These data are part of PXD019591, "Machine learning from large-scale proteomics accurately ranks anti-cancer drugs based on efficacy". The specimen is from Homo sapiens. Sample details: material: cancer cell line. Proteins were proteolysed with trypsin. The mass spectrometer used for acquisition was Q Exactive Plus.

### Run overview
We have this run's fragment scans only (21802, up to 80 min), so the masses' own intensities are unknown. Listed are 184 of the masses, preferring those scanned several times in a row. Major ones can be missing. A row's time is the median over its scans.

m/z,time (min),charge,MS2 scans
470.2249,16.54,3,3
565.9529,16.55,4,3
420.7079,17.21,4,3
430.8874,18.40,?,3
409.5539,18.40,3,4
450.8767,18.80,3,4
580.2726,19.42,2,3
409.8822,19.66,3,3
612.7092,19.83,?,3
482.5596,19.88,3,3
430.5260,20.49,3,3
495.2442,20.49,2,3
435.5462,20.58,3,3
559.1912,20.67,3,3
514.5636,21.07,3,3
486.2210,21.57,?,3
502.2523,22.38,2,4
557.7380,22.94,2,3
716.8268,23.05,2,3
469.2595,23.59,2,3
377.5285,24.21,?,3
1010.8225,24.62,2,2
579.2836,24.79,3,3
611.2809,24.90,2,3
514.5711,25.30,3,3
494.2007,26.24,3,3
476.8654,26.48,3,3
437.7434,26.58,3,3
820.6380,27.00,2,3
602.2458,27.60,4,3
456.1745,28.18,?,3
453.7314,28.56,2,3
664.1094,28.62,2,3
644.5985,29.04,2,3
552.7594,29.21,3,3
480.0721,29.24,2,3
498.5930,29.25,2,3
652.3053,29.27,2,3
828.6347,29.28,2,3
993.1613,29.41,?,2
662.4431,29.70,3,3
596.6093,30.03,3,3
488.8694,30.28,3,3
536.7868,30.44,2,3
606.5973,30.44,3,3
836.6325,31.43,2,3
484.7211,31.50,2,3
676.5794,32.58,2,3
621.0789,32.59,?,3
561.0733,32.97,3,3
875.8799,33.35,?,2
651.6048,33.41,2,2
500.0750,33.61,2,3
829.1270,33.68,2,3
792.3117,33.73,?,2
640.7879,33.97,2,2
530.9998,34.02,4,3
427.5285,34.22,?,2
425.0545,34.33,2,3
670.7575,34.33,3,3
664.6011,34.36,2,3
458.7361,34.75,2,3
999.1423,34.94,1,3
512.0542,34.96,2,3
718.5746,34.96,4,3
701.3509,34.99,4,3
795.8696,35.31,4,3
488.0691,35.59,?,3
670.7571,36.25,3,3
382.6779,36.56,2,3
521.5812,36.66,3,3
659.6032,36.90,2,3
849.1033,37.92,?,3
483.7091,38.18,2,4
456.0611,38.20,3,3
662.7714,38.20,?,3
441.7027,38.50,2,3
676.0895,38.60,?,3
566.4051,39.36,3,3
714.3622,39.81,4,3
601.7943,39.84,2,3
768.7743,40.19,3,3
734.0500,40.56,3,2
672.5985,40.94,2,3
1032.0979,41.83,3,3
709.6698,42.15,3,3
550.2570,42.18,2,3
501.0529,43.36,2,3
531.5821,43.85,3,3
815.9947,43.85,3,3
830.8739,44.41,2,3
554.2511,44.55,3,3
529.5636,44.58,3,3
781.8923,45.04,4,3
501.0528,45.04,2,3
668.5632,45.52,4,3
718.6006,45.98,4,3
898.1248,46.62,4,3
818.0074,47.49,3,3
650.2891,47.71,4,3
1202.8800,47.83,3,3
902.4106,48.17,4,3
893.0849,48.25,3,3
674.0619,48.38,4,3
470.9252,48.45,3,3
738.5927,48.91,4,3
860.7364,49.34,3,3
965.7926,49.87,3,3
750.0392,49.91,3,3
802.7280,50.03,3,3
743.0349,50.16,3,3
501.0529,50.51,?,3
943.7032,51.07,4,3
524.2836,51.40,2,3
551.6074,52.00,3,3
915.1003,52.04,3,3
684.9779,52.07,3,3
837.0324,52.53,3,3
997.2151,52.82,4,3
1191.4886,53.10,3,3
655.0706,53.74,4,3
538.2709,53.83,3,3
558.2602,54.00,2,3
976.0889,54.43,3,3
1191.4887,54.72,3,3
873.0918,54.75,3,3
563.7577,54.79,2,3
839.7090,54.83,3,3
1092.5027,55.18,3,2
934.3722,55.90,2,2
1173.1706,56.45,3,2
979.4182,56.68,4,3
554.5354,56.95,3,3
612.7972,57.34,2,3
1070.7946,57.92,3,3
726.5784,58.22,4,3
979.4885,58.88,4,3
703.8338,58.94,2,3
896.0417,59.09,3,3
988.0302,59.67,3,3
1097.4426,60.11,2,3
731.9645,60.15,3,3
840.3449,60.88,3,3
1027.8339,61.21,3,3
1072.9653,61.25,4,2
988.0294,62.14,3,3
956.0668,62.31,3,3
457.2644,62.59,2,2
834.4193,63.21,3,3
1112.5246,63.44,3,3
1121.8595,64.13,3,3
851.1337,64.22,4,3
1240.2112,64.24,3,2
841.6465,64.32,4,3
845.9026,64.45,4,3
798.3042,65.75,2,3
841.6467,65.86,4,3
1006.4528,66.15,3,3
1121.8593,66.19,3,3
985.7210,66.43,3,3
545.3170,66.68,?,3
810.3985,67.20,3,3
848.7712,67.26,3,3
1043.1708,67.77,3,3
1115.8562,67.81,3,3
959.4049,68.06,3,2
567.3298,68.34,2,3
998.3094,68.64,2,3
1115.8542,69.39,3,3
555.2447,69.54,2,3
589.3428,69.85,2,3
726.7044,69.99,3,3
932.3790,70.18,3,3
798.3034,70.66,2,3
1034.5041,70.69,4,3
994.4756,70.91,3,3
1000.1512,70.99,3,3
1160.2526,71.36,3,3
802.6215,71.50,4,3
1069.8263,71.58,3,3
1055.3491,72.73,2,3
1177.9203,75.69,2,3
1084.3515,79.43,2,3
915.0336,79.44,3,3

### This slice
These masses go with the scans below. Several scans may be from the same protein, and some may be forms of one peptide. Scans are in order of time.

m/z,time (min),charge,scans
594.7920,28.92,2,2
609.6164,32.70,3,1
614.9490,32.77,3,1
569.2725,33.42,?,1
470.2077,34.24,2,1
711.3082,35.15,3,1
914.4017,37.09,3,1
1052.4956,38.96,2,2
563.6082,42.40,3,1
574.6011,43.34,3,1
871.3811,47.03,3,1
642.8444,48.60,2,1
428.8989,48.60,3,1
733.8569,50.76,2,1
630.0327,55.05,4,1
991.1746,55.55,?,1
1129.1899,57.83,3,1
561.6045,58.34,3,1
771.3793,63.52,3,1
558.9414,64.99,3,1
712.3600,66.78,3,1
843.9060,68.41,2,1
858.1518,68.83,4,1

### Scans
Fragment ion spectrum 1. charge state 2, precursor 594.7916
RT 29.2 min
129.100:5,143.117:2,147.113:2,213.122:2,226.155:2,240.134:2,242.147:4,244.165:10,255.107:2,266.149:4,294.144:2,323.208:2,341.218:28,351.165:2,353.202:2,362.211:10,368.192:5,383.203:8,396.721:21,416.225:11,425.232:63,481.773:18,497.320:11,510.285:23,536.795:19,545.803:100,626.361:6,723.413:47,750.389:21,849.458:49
Call: AGLGS(+79.97)PERPPK (very strong)
From: Coiled-coil domain-containing protein 86 (CCDC86, Q9H6F5)
Peaks accounted for: 129.100 y1-H2O, 147.113 y1, 226.155 y2-H2O, 242.147 b3, 244.165 y2, 323.208 y3-H2O, 341.218 y3, 353.202 y6-H2O(2+), 362.211 y6(2+), 368.192 b5-H3PO4, 383.203 int. PER, 396.721 y7-H3PO4(2+), 425.232 y8-H3PO4(2+), 481.773 y9-H3PO4(2+), 497.320 y4, 510.285 y10-H3PO4(2+), 545.803 parent-H3PO4(2+), 626.361 y5, 723.413 y6, 750.389 b8-H3PO4, 849.458 y8-H3PO4

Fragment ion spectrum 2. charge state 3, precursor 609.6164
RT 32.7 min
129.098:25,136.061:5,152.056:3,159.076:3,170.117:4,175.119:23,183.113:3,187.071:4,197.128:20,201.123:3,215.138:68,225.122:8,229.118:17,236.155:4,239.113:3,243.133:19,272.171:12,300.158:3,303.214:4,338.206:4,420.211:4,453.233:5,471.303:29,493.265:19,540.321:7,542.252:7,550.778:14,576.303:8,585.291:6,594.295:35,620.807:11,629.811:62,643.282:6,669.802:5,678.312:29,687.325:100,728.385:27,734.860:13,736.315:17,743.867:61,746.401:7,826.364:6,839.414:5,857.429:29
Call: EIIDASDKEGMS(+79.97)PAKR (very strong)
From: Serine/threonine-protein kinase PRP4 homolog (PRP4K, Q13523)
Peaks accounted for: 159.076 int. AS, 175.119 y1, 187.071 int. DA, 201.123 int. ID-CO, 215.138 a2, 225.122 b2-H2O, 229.118 int. ID, 236.155 y4(2+), 243.133 b2, 303.214 y2, 338.206 b3-H2O, 453.233 b4-H2O, 471.303 y4, 493.265 y9-H3PO4(2+), 540.321 y5-H3PO4, 542.252 y9(2+), 550.778 y10-H3PO4(2+), 594.295 y11-H3PO4(2+), 629.811 y12-H3PO4(2+), 643.282 y11(2+), 669.802 y12-H2O(2+), 678.312 b13-H3PO4(2+), 687.325 y13-H3PO4(2+), 728.385 y7-H3PO4, 736.315 y13(2+), 743.867 y14-H3PO4(2+), 826.364 y7, 857.429 y8-H3PO4

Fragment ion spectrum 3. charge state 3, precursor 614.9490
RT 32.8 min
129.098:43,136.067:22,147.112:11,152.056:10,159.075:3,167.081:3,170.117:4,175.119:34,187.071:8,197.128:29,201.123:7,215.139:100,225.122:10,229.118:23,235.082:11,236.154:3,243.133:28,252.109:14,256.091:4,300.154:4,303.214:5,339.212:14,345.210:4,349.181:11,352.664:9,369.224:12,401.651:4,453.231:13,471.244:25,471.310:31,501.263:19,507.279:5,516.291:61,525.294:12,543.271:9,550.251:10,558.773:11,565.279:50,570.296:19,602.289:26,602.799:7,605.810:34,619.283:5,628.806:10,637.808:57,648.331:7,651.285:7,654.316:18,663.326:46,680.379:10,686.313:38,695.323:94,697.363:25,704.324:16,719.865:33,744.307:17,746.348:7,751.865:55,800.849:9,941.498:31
Against scan 2, the neutral mass is about 16.00 Da heavier. Recurring here: scan 2's b2, y1, y2 and y4(2+). Shifted by that mass, divided by the ion's charge: scan 2's y9(2+) to 550.251, y11(2+) to 651.285, y13(2+) to 744.307.
Call: EIIDASDKEGM(+15.99)S(+79.97)PAKR (very strong)
From: Serine/threonine-protein kinase PRP4 homolog (PRP4K, Q13523)
Peaks accounted for: 159.075 int. AS, 175.119 y1, 187.071 int. DA, 201.123 int. ID-CO, 215.139 a2, 225.122 b2-H2O, 229.118 int. ID, 236.154 y4(2+), 243.133 b2, 300.154 int. IDA, 303.214 y2, 453.231 b4-H2O, 471.244 b4, 501.263 y9-H3PO4(2+), 550.251 y9(2+), 558.773 y10-H3PO4(2+), 602.289 y11-H3PO4(2+), 619.283 y11-CH4SO(2+), 637.808 y12-H3PO4(2+), 651.285 y11(2+), 686.313 b13-H3PO4(2+), 695.323 y13-H3PO4(2+), 744.307 y13(2+), 751.865 y14-H3PO4(2+), 800.849 y14(2+)

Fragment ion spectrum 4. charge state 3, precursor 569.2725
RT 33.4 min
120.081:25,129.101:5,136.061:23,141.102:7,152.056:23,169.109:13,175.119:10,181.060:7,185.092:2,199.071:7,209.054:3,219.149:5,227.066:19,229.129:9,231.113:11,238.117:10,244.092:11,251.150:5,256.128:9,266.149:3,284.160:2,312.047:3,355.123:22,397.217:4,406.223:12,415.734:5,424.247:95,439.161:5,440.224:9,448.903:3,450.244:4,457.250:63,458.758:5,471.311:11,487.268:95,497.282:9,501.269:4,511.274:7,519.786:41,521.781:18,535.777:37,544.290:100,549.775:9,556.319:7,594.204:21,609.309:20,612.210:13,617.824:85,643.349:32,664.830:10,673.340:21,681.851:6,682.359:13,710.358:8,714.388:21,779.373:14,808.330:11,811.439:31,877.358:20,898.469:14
Call: RNSSS(+79.97)PVSPASVPGQR (weak) or RNS(+79.97)SSPVSPASVPGQR (weak) or RNSS(+79.97)SPVSPASVPGQR (very weak)
From: Probable E3 ubiquitin-protein ligase IRF2BPL (IRF2BPL, Q9H1B7)
Peaks accounted for under the best match: 175.119 y1, 229.129 y4(2+), 238.117 int. SPA-H2O, 256.128 int. SPA, 266.149 int. PVS-H2O, 284.160 int. PVS, 397.217 y8-H2O(2+), 406.223 y8(2+), 440.224 y4-NH3, 457.250 y4, 556.319 y5, 594.204 b5-H2O, 612.210 b5, 643.349 y6, 710.358 b7-H3PO4, 714.388 y7, 808.330 b7, 811.439 y8, 877.358 b8-H2O, 898.469 y9

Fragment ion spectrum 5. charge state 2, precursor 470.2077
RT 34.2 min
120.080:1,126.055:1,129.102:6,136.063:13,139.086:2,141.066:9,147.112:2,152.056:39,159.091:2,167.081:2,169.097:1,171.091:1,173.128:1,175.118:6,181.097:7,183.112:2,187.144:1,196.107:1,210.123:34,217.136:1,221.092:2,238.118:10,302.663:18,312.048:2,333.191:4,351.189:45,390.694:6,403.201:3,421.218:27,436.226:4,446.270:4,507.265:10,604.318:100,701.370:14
Call: GT(+79.97)PPAFNR (very strong)
From: Non-POU domain-containing octamer-binding protein (NONO, Q15233)
Peaks accounted for: 120.080 imm. F, 141.066 b2-H3PO4, 169.097 int. PA, 175.118 y1, 238.118 b3-H3PO4, 302.663 y5(2+), 351.189 y6(2+), 421.218 parent-H3PO4(2+), 436.226 y3, 507.265 y4, 604.318 y5, 701.370 y6

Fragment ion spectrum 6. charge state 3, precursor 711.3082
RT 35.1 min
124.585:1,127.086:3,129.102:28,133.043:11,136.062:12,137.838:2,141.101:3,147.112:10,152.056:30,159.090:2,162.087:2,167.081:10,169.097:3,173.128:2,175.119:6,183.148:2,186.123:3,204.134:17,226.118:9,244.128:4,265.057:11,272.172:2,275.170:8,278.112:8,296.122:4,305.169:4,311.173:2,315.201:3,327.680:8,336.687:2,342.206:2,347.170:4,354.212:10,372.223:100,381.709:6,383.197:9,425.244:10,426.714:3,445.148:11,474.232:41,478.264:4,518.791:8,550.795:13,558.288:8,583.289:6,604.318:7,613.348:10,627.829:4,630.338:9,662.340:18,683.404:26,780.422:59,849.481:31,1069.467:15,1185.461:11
Call: KVSSSS(+79.97)PQSGC(+57.02)PS(+79.97)PTIPAGK (weak) or KVSSS(+79.97)SPQSGC(+57.02)PS(+79.97)PTIPAGK (very weak) or KVSS(+79.97)SSPQSGC(+57.02)PS(+79.97)PTIPAGK (very weak) or KVSSSSPQS(+79.97)GC(+57.02)PS(+79.97)PTIPAGK (very weak)
From: Putative Polycomb group protein ASXL2 (ASXL2, Q76L83)
Peaks accounted for under the best match: 129.102 y1-H2O, 133.043 imm. C(cam), 141.101 int. PA-CO, 147.112 y1, 169.097 int. PA, 186.123 y2-H2O, 204.134 y2, 226.118 int. PQ, 265.057 int. S(+79.97)P, 275.170 y3, 315.201 b3, 342.206 y7(2+), 354.212 y4-H2O, 372.223 y4, 425.244 y9-H3PO4(2+), 474.232 y9(2+), 558.288 b6-H3PO4, 683.404 y7, 849.481 y9-H3PO4, 1185.461 b11

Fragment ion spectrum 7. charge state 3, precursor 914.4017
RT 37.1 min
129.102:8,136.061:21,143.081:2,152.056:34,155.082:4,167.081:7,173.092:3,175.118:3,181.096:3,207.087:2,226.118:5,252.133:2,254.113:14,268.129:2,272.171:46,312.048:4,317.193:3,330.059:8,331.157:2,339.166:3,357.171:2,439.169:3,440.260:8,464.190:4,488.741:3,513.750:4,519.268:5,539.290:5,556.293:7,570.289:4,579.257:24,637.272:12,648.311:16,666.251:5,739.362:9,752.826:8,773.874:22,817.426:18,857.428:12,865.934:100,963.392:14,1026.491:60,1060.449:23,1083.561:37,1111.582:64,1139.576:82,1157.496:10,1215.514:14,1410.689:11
Call: ATASPRPSSGNIPSSPTAS(+79.97)GGGSPTS(+79.97)PR (weak) or ATASPRPSSGNIPSSPTASGGGS(+79.97)PTS(+79.97)PR (very weak) or ATASPRPSSGNIPSSPT(+79.97)ASGGGSPTS(+79.97)PR (very weak)
From: Bridging integrator 2 (BIN2, Q9UBW5)
Peaks accounted for under the best match: 155.082 b2-H2O, 173.092 b2, 175.118 y1, 226.118 b3-H2O, 272.171 y2, 331.157 b4, 439.169 y3, 513.750 b11(2+), 539.290 y5-H3PO4, 570.289 b12(2+), 637.272 y5, 666.251 y13(2+), 752.826 y16-H3PO4(2+), 1026.491 b11, 1111.582 a12, 1139.576 b12, 1157.496 y23(2+), 1410.689 b15

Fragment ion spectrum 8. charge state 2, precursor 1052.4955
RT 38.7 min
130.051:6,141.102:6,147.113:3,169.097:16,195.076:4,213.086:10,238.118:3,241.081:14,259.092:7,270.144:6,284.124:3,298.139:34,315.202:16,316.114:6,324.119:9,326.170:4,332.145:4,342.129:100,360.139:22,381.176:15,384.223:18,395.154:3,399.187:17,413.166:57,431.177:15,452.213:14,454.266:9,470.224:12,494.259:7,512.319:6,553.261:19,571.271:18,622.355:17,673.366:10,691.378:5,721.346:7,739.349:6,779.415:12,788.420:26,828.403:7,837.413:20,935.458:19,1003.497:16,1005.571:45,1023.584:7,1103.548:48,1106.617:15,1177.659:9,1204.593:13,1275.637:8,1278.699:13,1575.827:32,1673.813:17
Call: (+42.01)-SETAPAETATPAPVEKS(+79.97)PAK (very strong)
From: Histone H1.5 (H1-5, P16401)
Peaks accounted for: 130.051 b1, 141.102 int. AP-CO, 147.113 y1, 169.097 int. AP, 241.081 b2-H2O, 259.092 b2, 270.144 int. TAP, 298.139 int. PAE, 315.202 y3, 326.170 int. PVE, 332.145 a3, 342.129 b3-H2O, 360.139 b3, 384.223 y4-H3PO4, 399.187 int. ETAP, 413.166 b4-H2O, 431.177 b4, 454.266 int. PVEK, 470.224 int. PAETA, 494.259 int. PAPVE, 512.319 y5-H3PO4, 571.271 int. PAETAT, 622.355 int. PAPVEK, 788.420 y16-H3PO4(2+), 828.403 y16-H2O(2+), 837.413 y16(2+), 935.458 y8, 1003.497 parent-H3PO4(2+), 1005.571 y10-H3PO4, 1103.548 y10, 1106.617 y11-H3PO4, 1177.659 y12-H3PO4, 1204.593 y11, 1275.637 y12, 1278.699 y13-H3PO4, 1575.827 y16-H3PO4, 1673.813 y16

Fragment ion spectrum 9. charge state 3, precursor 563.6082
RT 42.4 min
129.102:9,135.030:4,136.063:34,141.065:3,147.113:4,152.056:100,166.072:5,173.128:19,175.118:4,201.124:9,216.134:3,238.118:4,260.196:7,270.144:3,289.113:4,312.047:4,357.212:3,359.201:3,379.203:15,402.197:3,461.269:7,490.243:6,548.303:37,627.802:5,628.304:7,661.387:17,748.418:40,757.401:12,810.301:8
Call: SKS(+79.97)DATASISLSSNLK (weak) or SKSDAT(+79.97)ASISLSSNLK (very weak) or SKSDATAS(+79.97)ISLSSNLK (very weak)
From: Phosphatidylinositol 4-kinase beta (PI4KB, Q9UBF8)
Peaks accounted for under the best match: 129.102 y1-H2O, 147.113 y1, 216.134 b2, 260.196 y2, 289.113 int. SSN, 357.212 y3-NH3, 402.197 int. LSSN, 461.269 y4, 548.303 y5, 661.387 y6, 748.418 y7, 810.301 b8-H2O

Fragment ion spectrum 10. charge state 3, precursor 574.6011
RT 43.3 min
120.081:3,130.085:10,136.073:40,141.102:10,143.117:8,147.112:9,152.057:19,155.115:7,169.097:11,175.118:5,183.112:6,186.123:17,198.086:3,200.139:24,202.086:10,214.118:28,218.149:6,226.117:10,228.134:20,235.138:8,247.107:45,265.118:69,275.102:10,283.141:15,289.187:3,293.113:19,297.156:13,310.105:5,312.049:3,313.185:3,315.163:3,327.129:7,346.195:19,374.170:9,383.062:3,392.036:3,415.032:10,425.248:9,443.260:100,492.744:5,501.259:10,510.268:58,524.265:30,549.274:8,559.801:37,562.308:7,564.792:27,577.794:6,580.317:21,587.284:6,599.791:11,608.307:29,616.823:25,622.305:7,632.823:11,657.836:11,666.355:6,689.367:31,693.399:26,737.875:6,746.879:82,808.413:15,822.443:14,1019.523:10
Call: EYVNVS(+79.97)QELHPGAAK (very strong)
From: Linker for activation of T-cells family member 1 (LAT, O43561)
Peaks accounted for: 130.085 y1-NH3, 136.073 imm. Y, 147.112 y1, 186.123 int. VN-CO, 200.139 y2-H2O, 214.118 int. VN, 218.149 y2, 226.117 int. PGA, 265.118 a2, 275.102 b2-H2O, 289.187 y3, 293.113 b2, 297.156 int. PGAA, 313.185 int. VNV, 374.170 b3-H2O, 443.260 y5, 510.268 y10-H3PO4(2+), 559.801 y11-H3PO4(2+), 580.317 y6, 587.284 b5-H2O, 616.823 y12-H3PO4(2+), 666.355 y13-H3PO4(2+), 693.399 y7, 822.443 y8, 1019.523 y10-H3PO4

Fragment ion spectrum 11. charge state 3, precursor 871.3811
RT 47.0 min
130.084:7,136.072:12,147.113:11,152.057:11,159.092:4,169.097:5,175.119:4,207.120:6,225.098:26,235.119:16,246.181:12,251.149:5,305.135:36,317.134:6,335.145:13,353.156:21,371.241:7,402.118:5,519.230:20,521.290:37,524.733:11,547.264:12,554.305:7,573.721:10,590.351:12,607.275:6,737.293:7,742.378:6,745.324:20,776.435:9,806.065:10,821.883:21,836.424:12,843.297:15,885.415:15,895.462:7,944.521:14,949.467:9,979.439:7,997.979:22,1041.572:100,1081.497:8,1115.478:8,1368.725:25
Call: HSQPS(+79.97)PEPHS(+79.97)PTEPPAWGSSIVK (very strong)
From: DENN domain-containing protein 4C (DENND4C, Q5VZ89)
Peaks accounted for: 130.084 y1-NH3, 147.113 y1, 159.092 imm. W, 169.097 int. PA, 225.098 b2, 235.119 int. PH, 246.181 y2, 335.145 b3-H2O, 353.156 b3, 402.118 int. PHS(+79.97), 519.230 b5-H3PO4, 521.290 y10(2+), 573.721 b10-H3PO4(2+), 590.351 y6, 737.293 b13-H3PO4(2+), 745.324 b7-H3PO4, 776.435 y7, 836.424 y16-H3PO4(2+), 843.297 b7, 885.415 y16(2+), 944.521 y9, 949.467 y18-H3PO4(2+), 979.439 b9-H3PO4, 1041.572 y10, 1081.497 y20-H3PO4(2+), 1368.725 y13

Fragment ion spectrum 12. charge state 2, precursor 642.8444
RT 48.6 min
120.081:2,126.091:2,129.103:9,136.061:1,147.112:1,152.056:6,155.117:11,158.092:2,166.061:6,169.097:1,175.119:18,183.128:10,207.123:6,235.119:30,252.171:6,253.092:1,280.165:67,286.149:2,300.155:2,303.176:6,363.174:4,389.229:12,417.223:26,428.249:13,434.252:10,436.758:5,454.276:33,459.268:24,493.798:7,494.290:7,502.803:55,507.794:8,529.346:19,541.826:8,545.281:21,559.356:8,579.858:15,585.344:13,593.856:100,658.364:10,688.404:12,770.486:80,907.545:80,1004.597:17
Call: S(+79.97)LPHQLLLQR (very strong)
From: SH3 and multiple ankyrin repeat domains protein 3 (SHANK3, Q9BYB0)
Peaks accounted for: 158.092 y1-NH3, 175.119 y1, 207.123 int. PH-CO, 235.119 int. PH, 253.092 a2, 280.165 b3-H3PO4, 286.149 y2-NH3, 303.176 y2, 363.174 int. PHQ, 417.223 b4-H3PO4, 454.276 y7(2+), 494.290 y8-NH3(2+), 502.803 y8(2+), 529.346 y4, 545.281 b5-H3PO4, 593.856 parent-H3PO4(2+), 658.364 b6-H3PO4, 770.486 y6, 907.545 y7, 1004.597 y8

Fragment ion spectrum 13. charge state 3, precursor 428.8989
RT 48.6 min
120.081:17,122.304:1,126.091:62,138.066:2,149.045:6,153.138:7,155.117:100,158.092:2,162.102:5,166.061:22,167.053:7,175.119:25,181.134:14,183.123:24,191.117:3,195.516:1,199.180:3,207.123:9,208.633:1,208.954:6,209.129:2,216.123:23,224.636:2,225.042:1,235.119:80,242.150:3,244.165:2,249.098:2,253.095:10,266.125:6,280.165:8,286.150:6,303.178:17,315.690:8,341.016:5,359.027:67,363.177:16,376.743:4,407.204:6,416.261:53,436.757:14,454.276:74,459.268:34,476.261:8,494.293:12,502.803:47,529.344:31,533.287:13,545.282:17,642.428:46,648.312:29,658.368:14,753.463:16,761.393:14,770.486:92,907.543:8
The same neutral mass as scan 12, at another charge and at about the same time. Shared peaks include scan 12's y1, y2, y4, y6, y7, y7(2+) and y8(2+).
Call: S(+79.97)LPHQLLLQR (very strong)
From: SH3 and multiple ankyrin repeat domains protein 3 (SHANK3, Q9BYB0)
Peaks accounted for: 158.092 y1-NH3, 175.119 y1, 207.123 int. PH-CO, 208.633 y3(2+), 235.119 int. PH, 242.150 int. QL, 249.098 b4-H2O(2+), 253.095 a2, 266.125 int. HQ, 280.165 b3-H3PO4, 286.150 y2-NH3, 303.178 y2, 363.177 int. PHQ, 416.261 y3, 454.276 y7(2+), 476.261 int. LPHQ, 494.293 y8-NH3(2+), 502.803 y8(2+), 529.344 y4, 545.282 b5-H3PO4, 642.428 y5, 658.368 b6-H3PO4, 753.463 y6-NH3, 770.486 y6, 907.543 y7

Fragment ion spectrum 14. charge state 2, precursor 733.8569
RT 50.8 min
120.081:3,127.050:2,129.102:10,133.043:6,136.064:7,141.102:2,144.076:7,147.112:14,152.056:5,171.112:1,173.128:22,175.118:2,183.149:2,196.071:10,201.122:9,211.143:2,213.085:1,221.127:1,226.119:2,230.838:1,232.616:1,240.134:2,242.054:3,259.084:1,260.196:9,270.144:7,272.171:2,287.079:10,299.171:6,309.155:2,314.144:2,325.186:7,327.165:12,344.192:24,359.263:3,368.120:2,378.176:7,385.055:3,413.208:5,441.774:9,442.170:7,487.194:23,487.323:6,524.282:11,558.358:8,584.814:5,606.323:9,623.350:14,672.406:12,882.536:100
Call: SLS(+79.97)GC(+57.02)PLNAQVIK (very strong)
From: Suppression of tumorigenicity 18 protein (ST18, O60284)
Peaks accounted for: 129.102 y1-H2O, 133.043 imm. C(cam), 147.112 y1, 173.128 a2, 183.149 int. PL-CO, 201.122 b2, 211.143 int. PL, 260.196 y2, 270.144 b3-H3PO4, 299.171 int. LNA, 314.144 int. NAQ, 325.186 int. PLN, 327.165 b4-H3PO4, 359.263 y3, 368.120 b3, 385.055 int. S(+79.97)GC(+57.02), 441.774 y8(2+), 487.194 b5-H3PO4, 487.323 y4, 524.282 int. PLNAQ, 558.358 y5, 584.814 y11-H3PO4(2+), 623.350 int. PLNAQV, 672.406 y6, 882.536 y8

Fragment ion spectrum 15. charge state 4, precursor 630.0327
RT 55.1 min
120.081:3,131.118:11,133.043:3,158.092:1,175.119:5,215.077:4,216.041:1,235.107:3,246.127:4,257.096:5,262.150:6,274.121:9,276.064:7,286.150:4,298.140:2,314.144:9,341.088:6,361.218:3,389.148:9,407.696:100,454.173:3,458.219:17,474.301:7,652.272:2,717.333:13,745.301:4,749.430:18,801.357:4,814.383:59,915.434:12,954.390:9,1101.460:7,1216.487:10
Call: LC(+57.02)DFGSASHVADNDITPY(+79.97)LVSR (strong)
From: Serine/threonine-protein kinase PRP4 homolog (PRP4K, Q13523)
Peaks accounted for: 120.081 imm. F, 133.043 imm. C(cam), 158.092 y1-NH3, 175.119 y1, 216.041 imm. Y(ph), 246.127 a2, 262.150 y2, 274.121 b2, 276.064 int. C(+57.02)D, 341.088 int. PY(+79.97), 361.218 y3, 389.148 b3, 407.696 y6(2+), 454.173 int. PY(+79.97)L, 458.219 y7(2+), 474.301 y4, 717.333 y5, 745.301 b14(2+), 814.383 y6, 915.434 y7

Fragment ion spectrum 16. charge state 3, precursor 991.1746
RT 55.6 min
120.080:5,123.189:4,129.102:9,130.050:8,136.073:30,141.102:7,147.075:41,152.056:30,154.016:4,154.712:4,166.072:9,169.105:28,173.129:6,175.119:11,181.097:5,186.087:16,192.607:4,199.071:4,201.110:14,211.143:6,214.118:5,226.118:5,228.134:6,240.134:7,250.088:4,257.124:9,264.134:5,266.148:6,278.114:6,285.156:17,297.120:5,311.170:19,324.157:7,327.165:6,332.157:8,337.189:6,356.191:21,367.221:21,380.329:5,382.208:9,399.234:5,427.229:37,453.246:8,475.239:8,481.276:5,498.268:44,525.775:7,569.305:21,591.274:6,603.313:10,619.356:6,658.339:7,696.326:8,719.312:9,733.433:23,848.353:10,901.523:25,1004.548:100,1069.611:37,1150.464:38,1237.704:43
Call: AAAAAAAAPAEPPEPLS(+79.97)PAPAPAPAPPGPLPR (strong)
From: SH3 and multiple ankyrin repeat domains protein 3 (SHANK3, Q9BYB0)
Peaks accounted for: 175.119 y1, 211.143 int. PL, 214.118 b3, 240.134 int. AAP, 266.148 int. PAP, 285.156 b4, 311.170 int. AAAP, 324.157 int. EPP, 337.189 int. PAPA, 356.191 b5, 367.221 y7(2+), 399.234 a6, 427.229 b6, 498.268 b7, 569.305 b8, 619.356 y13(2+), 733.433 y7, 901.523 y9, 1004.548 y21-H3PO4(2+), 1069.611 y11, 1237.704 y13

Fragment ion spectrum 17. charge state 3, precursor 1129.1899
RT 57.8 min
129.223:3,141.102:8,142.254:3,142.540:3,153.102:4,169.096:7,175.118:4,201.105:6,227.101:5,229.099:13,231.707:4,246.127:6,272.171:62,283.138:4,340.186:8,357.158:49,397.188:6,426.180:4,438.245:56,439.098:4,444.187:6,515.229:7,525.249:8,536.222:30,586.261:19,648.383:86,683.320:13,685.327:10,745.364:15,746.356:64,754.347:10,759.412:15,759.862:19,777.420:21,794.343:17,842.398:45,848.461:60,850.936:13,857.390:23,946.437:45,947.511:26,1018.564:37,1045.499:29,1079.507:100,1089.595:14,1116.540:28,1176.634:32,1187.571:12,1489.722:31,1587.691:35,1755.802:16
Call: LGGAEEERPGT(+79.97)PELAPAPMQSAAVAEPLPS(+79.97)PR (strong)
From: SH3 and multiple ankyrin repeat domains protein 3 (SHANK3, Q9BYB0)
Peaks accounted for: 141.102 int. AP-CO, 153.102 b2-H2O, 169.096 int. AP, 175.118 y1, 201.105 int. PM-CO, 227.101 int. PE, 229.099 int. PM, 272.171 y2, 340.186 int. PEL, 357.158 int. PMQ, 397.188 int. PAPM, 438.245 y4-H3PO4, 444.187 int. PMQS, 515.229 int. PMQSA, 525.249 int. PAPMQ, 536.222 y4, 586.261 int. PMQSAA, 648.383 y6-H3PO4, 745.364 b15-H3PO4(2+), 746.356 y6, 777.420 y7-H3PO4, 794.343 b15(2+), 842.398 b8, 848.461 y8-H3PO4, 850.936 y17-H3PO4(2+), 857.390 y7-H2O, 946.437 y8, 1018.564 y10-H3PO4, 1045.499 y9, 1079.507 b11-H3PO4, 1089.595 y11-H3PO4, 1116.540 y10, 1176.634 y12-H3PO4, 1187.571 y11, 1489.722 b15-H3PO4, 1587.691 b15, 1755.802 b17

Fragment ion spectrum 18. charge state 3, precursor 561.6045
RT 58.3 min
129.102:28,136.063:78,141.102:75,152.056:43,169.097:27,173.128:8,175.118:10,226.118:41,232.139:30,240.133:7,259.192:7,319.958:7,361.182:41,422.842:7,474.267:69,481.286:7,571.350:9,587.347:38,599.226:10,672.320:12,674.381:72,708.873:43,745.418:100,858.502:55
Call: S(+79.97)VGEDEKLASLLEGR (very strong)
From: SH3 and multiple ankyrin repeat domains protein 3 (SHANK3, Q9BYB0)
Peaks accounted for: 169.097 b2-H3PO4, 175.118 y1, 226.118 b3-H3PO4, 232.139 y2, 361.182 y3, 474.267 y4, 587.347 y5, 599.226 b6-H3PO4, 674.381 y6, 708.873 y13(2+), 745.418 y7, 858.502 y8

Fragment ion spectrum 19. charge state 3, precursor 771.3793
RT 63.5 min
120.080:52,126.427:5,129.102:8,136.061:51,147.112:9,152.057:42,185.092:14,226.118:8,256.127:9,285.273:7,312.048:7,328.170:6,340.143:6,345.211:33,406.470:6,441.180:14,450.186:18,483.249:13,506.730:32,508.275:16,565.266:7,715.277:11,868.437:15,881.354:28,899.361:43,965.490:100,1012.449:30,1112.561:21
Call: RYS(+79.97)DLTTLVAFPSSSVYPTK (weak) or RY(+79.97)SDLTTLVAFPSSSVYPTK (weak)
From: DNA replication licensing factor MCM3 (MCM3, P25205)
Peaks accounted for under the best match: 120.080 imm. F, 129.102 y1-H2O, 147.112 y1, 185.092 int. PS, 345.211 y3, 450.186 b7-H2O(2+), 483.249 y9(2+), 506.730 b8-H2O(2+), 508.275 y4, 565.266 b9(2+), 715.277 b5, 868.437 y8, 899.361 b7-H2O, 965.490 y9, 1012.449 b8-H2O, 1112.561 y10

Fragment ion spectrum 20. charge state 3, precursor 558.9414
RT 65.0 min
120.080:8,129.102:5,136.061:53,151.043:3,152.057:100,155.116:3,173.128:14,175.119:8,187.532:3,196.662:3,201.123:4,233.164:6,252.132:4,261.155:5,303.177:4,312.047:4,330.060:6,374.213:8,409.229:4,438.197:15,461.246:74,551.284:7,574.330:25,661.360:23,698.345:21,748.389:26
Call: LFSS(+79.97)LGELSSISAQR (weak) or LFS(+79.97)SLGELSSISAQR (very weak)
From: SH3 and multiple ankyrin repeat domains protein 3 (SHANK3, Q9BYB0)
Peaks accounted for under the best match: 120.080 imm. F, 173.128 int. LS-CO, 175.119 y1, 201.123 int. LS, 233.164 a2, 261.155 b2, 303.177 y2, 374.213 y3, 461.246 y4, 574.330 y5, 661.360 y6, 748.389 y7

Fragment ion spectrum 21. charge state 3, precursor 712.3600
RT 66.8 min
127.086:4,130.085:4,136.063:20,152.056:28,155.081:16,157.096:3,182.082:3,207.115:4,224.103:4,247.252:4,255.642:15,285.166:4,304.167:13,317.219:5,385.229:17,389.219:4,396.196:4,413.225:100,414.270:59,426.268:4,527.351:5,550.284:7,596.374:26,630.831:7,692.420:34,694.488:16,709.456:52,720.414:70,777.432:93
Call: RQQPPLGPSS(+79.97)SLLS(+79.97)LPGLK (weak) or RQQPPLGPS(+79.97)SSLLS(+79.97)LPGLK (very weak) or RQQPPLGPSSS(+79.97)LLS(+79.97)LPGLK (very weak)
From: TBC1 domain family member 10B (TBC1D10B, Q4KMP7)
Peaks accounted for under the best match: 127.086 int. GP-CO, 130.085 y1-NH3, 155.081 int. GP, 207.115 b3(2+), 255.642 b4(2+), 285.166 b2, 304.167 b5(2+), 317.219 y3, 385.229 a3, 389.219 b7(2+), 396.196 b3-NH3, 413.225 b3, 414.270 y4, 527.351 y5, 596.374 y6-H3PO4, 630.831 y12-H3PO4(2+), 692.420 a6, 709.456 y7-H3PO4, 720.414 b6, 777.432 b7

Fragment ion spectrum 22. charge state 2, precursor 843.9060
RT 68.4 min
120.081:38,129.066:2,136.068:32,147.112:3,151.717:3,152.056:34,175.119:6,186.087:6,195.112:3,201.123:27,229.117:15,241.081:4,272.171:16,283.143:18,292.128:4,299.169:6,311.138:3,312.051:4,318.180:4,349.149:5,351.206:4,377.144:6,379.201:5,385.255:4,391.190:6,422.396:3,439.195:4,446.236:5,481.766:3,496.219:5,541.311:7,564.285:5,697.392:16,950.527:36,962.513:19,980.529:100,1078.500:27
Call: FYQGLPWGVS(+79.97)SLPR (weak) or FYQGLPWGVSS(+79.97)LPR (weak)
From: APC membrane recruitment protein 1 (AMER1, Q5JTC6)
Peaks accounted for under the best match: 120.081 imm. F, 175.119 y1, 186.087 int. QG, 201.123 int. SL, 272.171 y2, 283.143 a2, 292.128 int. YQ, 299.169 int. QGL, 311.138 b2, 349.149 int. YQG, 385.255 y3, 439.195 b3, 496.219 b4, 541.311 y5-H3PO4, 697.392 y7-H3PO4, 980.529 y9-H3PO4, 1078.500 y9

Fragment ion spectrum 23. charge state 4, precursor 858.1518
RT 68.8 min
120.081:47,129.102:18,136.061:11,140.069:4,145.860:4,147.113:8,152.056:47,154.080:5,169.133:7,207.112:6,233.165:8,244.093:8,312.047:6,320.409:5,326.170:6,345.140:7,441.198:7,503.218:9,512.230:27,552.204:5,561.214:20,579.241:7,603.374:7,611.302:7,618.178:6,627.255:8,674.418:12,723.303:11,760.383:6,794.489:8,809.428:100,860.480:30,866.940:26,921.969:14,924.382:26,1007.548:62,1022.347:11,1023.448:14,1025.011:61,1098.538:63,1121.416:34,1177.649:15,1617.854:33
Call: KS(+79.97)STGS(+79.97)ISNVLFSTQDPVEDAVFGEATNLKK (very weak) or KSS(+79.97)TGS(+79.97)ISNVLFSTQDPVEDAVFGEATNLKK (very weak) or KS(+79.97)S(+79.97)TGSISNVLFSTQDPVEDAVFGEATNLKK (very weak) or KS(+79.97)ST(+79.97)GSISNVLFSTQDPVEDAVFGEATNLKK (very weak)
From: DENN domain-containing protein 4C (DENND4C, Q5VZ89), if the peptide is right
Peaks accounted for under the best match: 120.081 imm. F, 129.102 y1-H2O, 147.113 y1, 244.093 int. QD, 326.170 int. PVE, 345.140 int. TQD, 441.198 int. DPVE, 512.230 b10-H3PO4(2+), 552.204 b10-H2O(2+), 561.214 b10(2+), 603.374 y5, 611.302 int. PVEDAV, 674.418 y6, 723.303 b7-H3PO4, 809.428 y15(2+), 860.480 y8, 866.940 y16(2+), 921.969 y17-H2O(2+), 924.382 b9-H3PO4, 1007.548 y9, 1022.347 b9, 1023.448 b10-H3PO4, 1025.011 y19(2+), 1098.538 y20(2+), 1121.416 b10, 1177.649 y11, 1617.854 y15

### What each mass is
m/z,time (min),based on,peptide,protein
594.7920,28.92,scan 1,AGLGS(+79.97)PERPPK,CCDC86
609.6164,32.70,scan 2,EIIDASDKEGMS(+79.97)PAKR,PRP4K
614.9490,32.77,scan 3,EIIDASDKEGM(+15.99)S(+79.97)PAKR,PRP4K
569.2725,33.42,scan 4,RNSSS(+79.97)PVSPASVPGQR (site uncertain),IRF2BPL
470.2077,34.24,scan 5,GT(+79.97)PPAFNR,NONO
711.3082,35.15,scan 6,KVSSSS(+79.97)PQSGC(+57.02)PS(+79.97)PTIPAGK (site uncertain),ASXL2
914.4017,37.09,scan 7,ATASPRPSSGNIPSSPTAS(+79.97)GGGSPTS(+79.97)PR (site uncertain),BIN2
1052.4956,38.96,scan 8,(+42.01)-SETAPAETATPAPVEKS(+79.97)PAK,H1-5
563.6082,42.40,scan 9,SKS(+79.97)DATASISLSSNLK (site uncertain),PI4KB
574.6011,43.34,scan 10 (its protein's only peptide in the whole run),EYVNVS(+79.97)QELHPGAAK,LAT (rests on one peptide)
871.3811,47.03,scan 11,HSQPS(+79.97)PEPHS(+79.97)PTEPPAWGSSIVK,DENND4C
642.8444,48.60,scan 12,S(+79.97)LPHQLLLQR,SHANK3
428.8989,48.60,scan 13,S(+79.97)LPHQLLLQR,SHANK3
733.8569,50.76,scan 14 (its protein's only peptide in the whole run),SLS(+79.97)GC(+57.02)PLNAQVIK,ST18 (rests on one peptide)
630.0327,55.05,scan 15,LC(+57.02)DFGSASHVADNDITPY(+79.97)LVSR,PRP4K
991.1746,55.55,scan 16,AAAAAAAAPAEPPEPLS(+79.97)PAPAPAPAPPGPLPR,SHANK3
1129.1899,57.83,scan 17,LGGAEEERPGT(+79.97)PELAPAPMQSAAVAEPLPS(+79.97)PR,SHANK3
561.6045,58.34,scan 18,S(+79.97)VGEDEKLASLLEGR,SHANK3
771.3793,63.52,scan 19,RYS(+79.97)DLTTLVAFPSSSVYPTK (site uncertain),MCM3
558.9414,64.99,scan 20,LFSS(+79.97)LGELSSISAQR (site uncertain),SHANK3
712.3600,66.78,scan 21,RQQPPLGPSS(+79.97)SLLS(+79.97)LPGLK (site uncertain),TBC1D10B
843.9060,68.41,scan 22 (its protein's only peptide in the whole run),FYQGLPWGVS(+79.97)SLPR (site uncertain),AMER1 (rests on one peptide)
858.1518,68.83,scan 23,KS(+79.97)STGS(+79.97)ISNVLFSTQDPVEDAVFGEATNLKK (only a guess),"DENND4C, if the peptide is right"

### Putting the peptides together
- Scans 2, 3 and 15: 2 peptides of Serine/threonine-protein kinase PRP4 homolog (PRP4K, Q13523). These scans cover residues 82-97 and 832-853 of its 1007 residues.
- Scans 12, 13, 16, 17, 18 and 20: 5 peptides of SH3 and multiple ankyrin repeat domains protein 3 (SHANK3, Q9BYB0). These scans cover residues 6-37, 470-479, 857-871, 1299-1330 and 1611-1625 of its 1806 residues.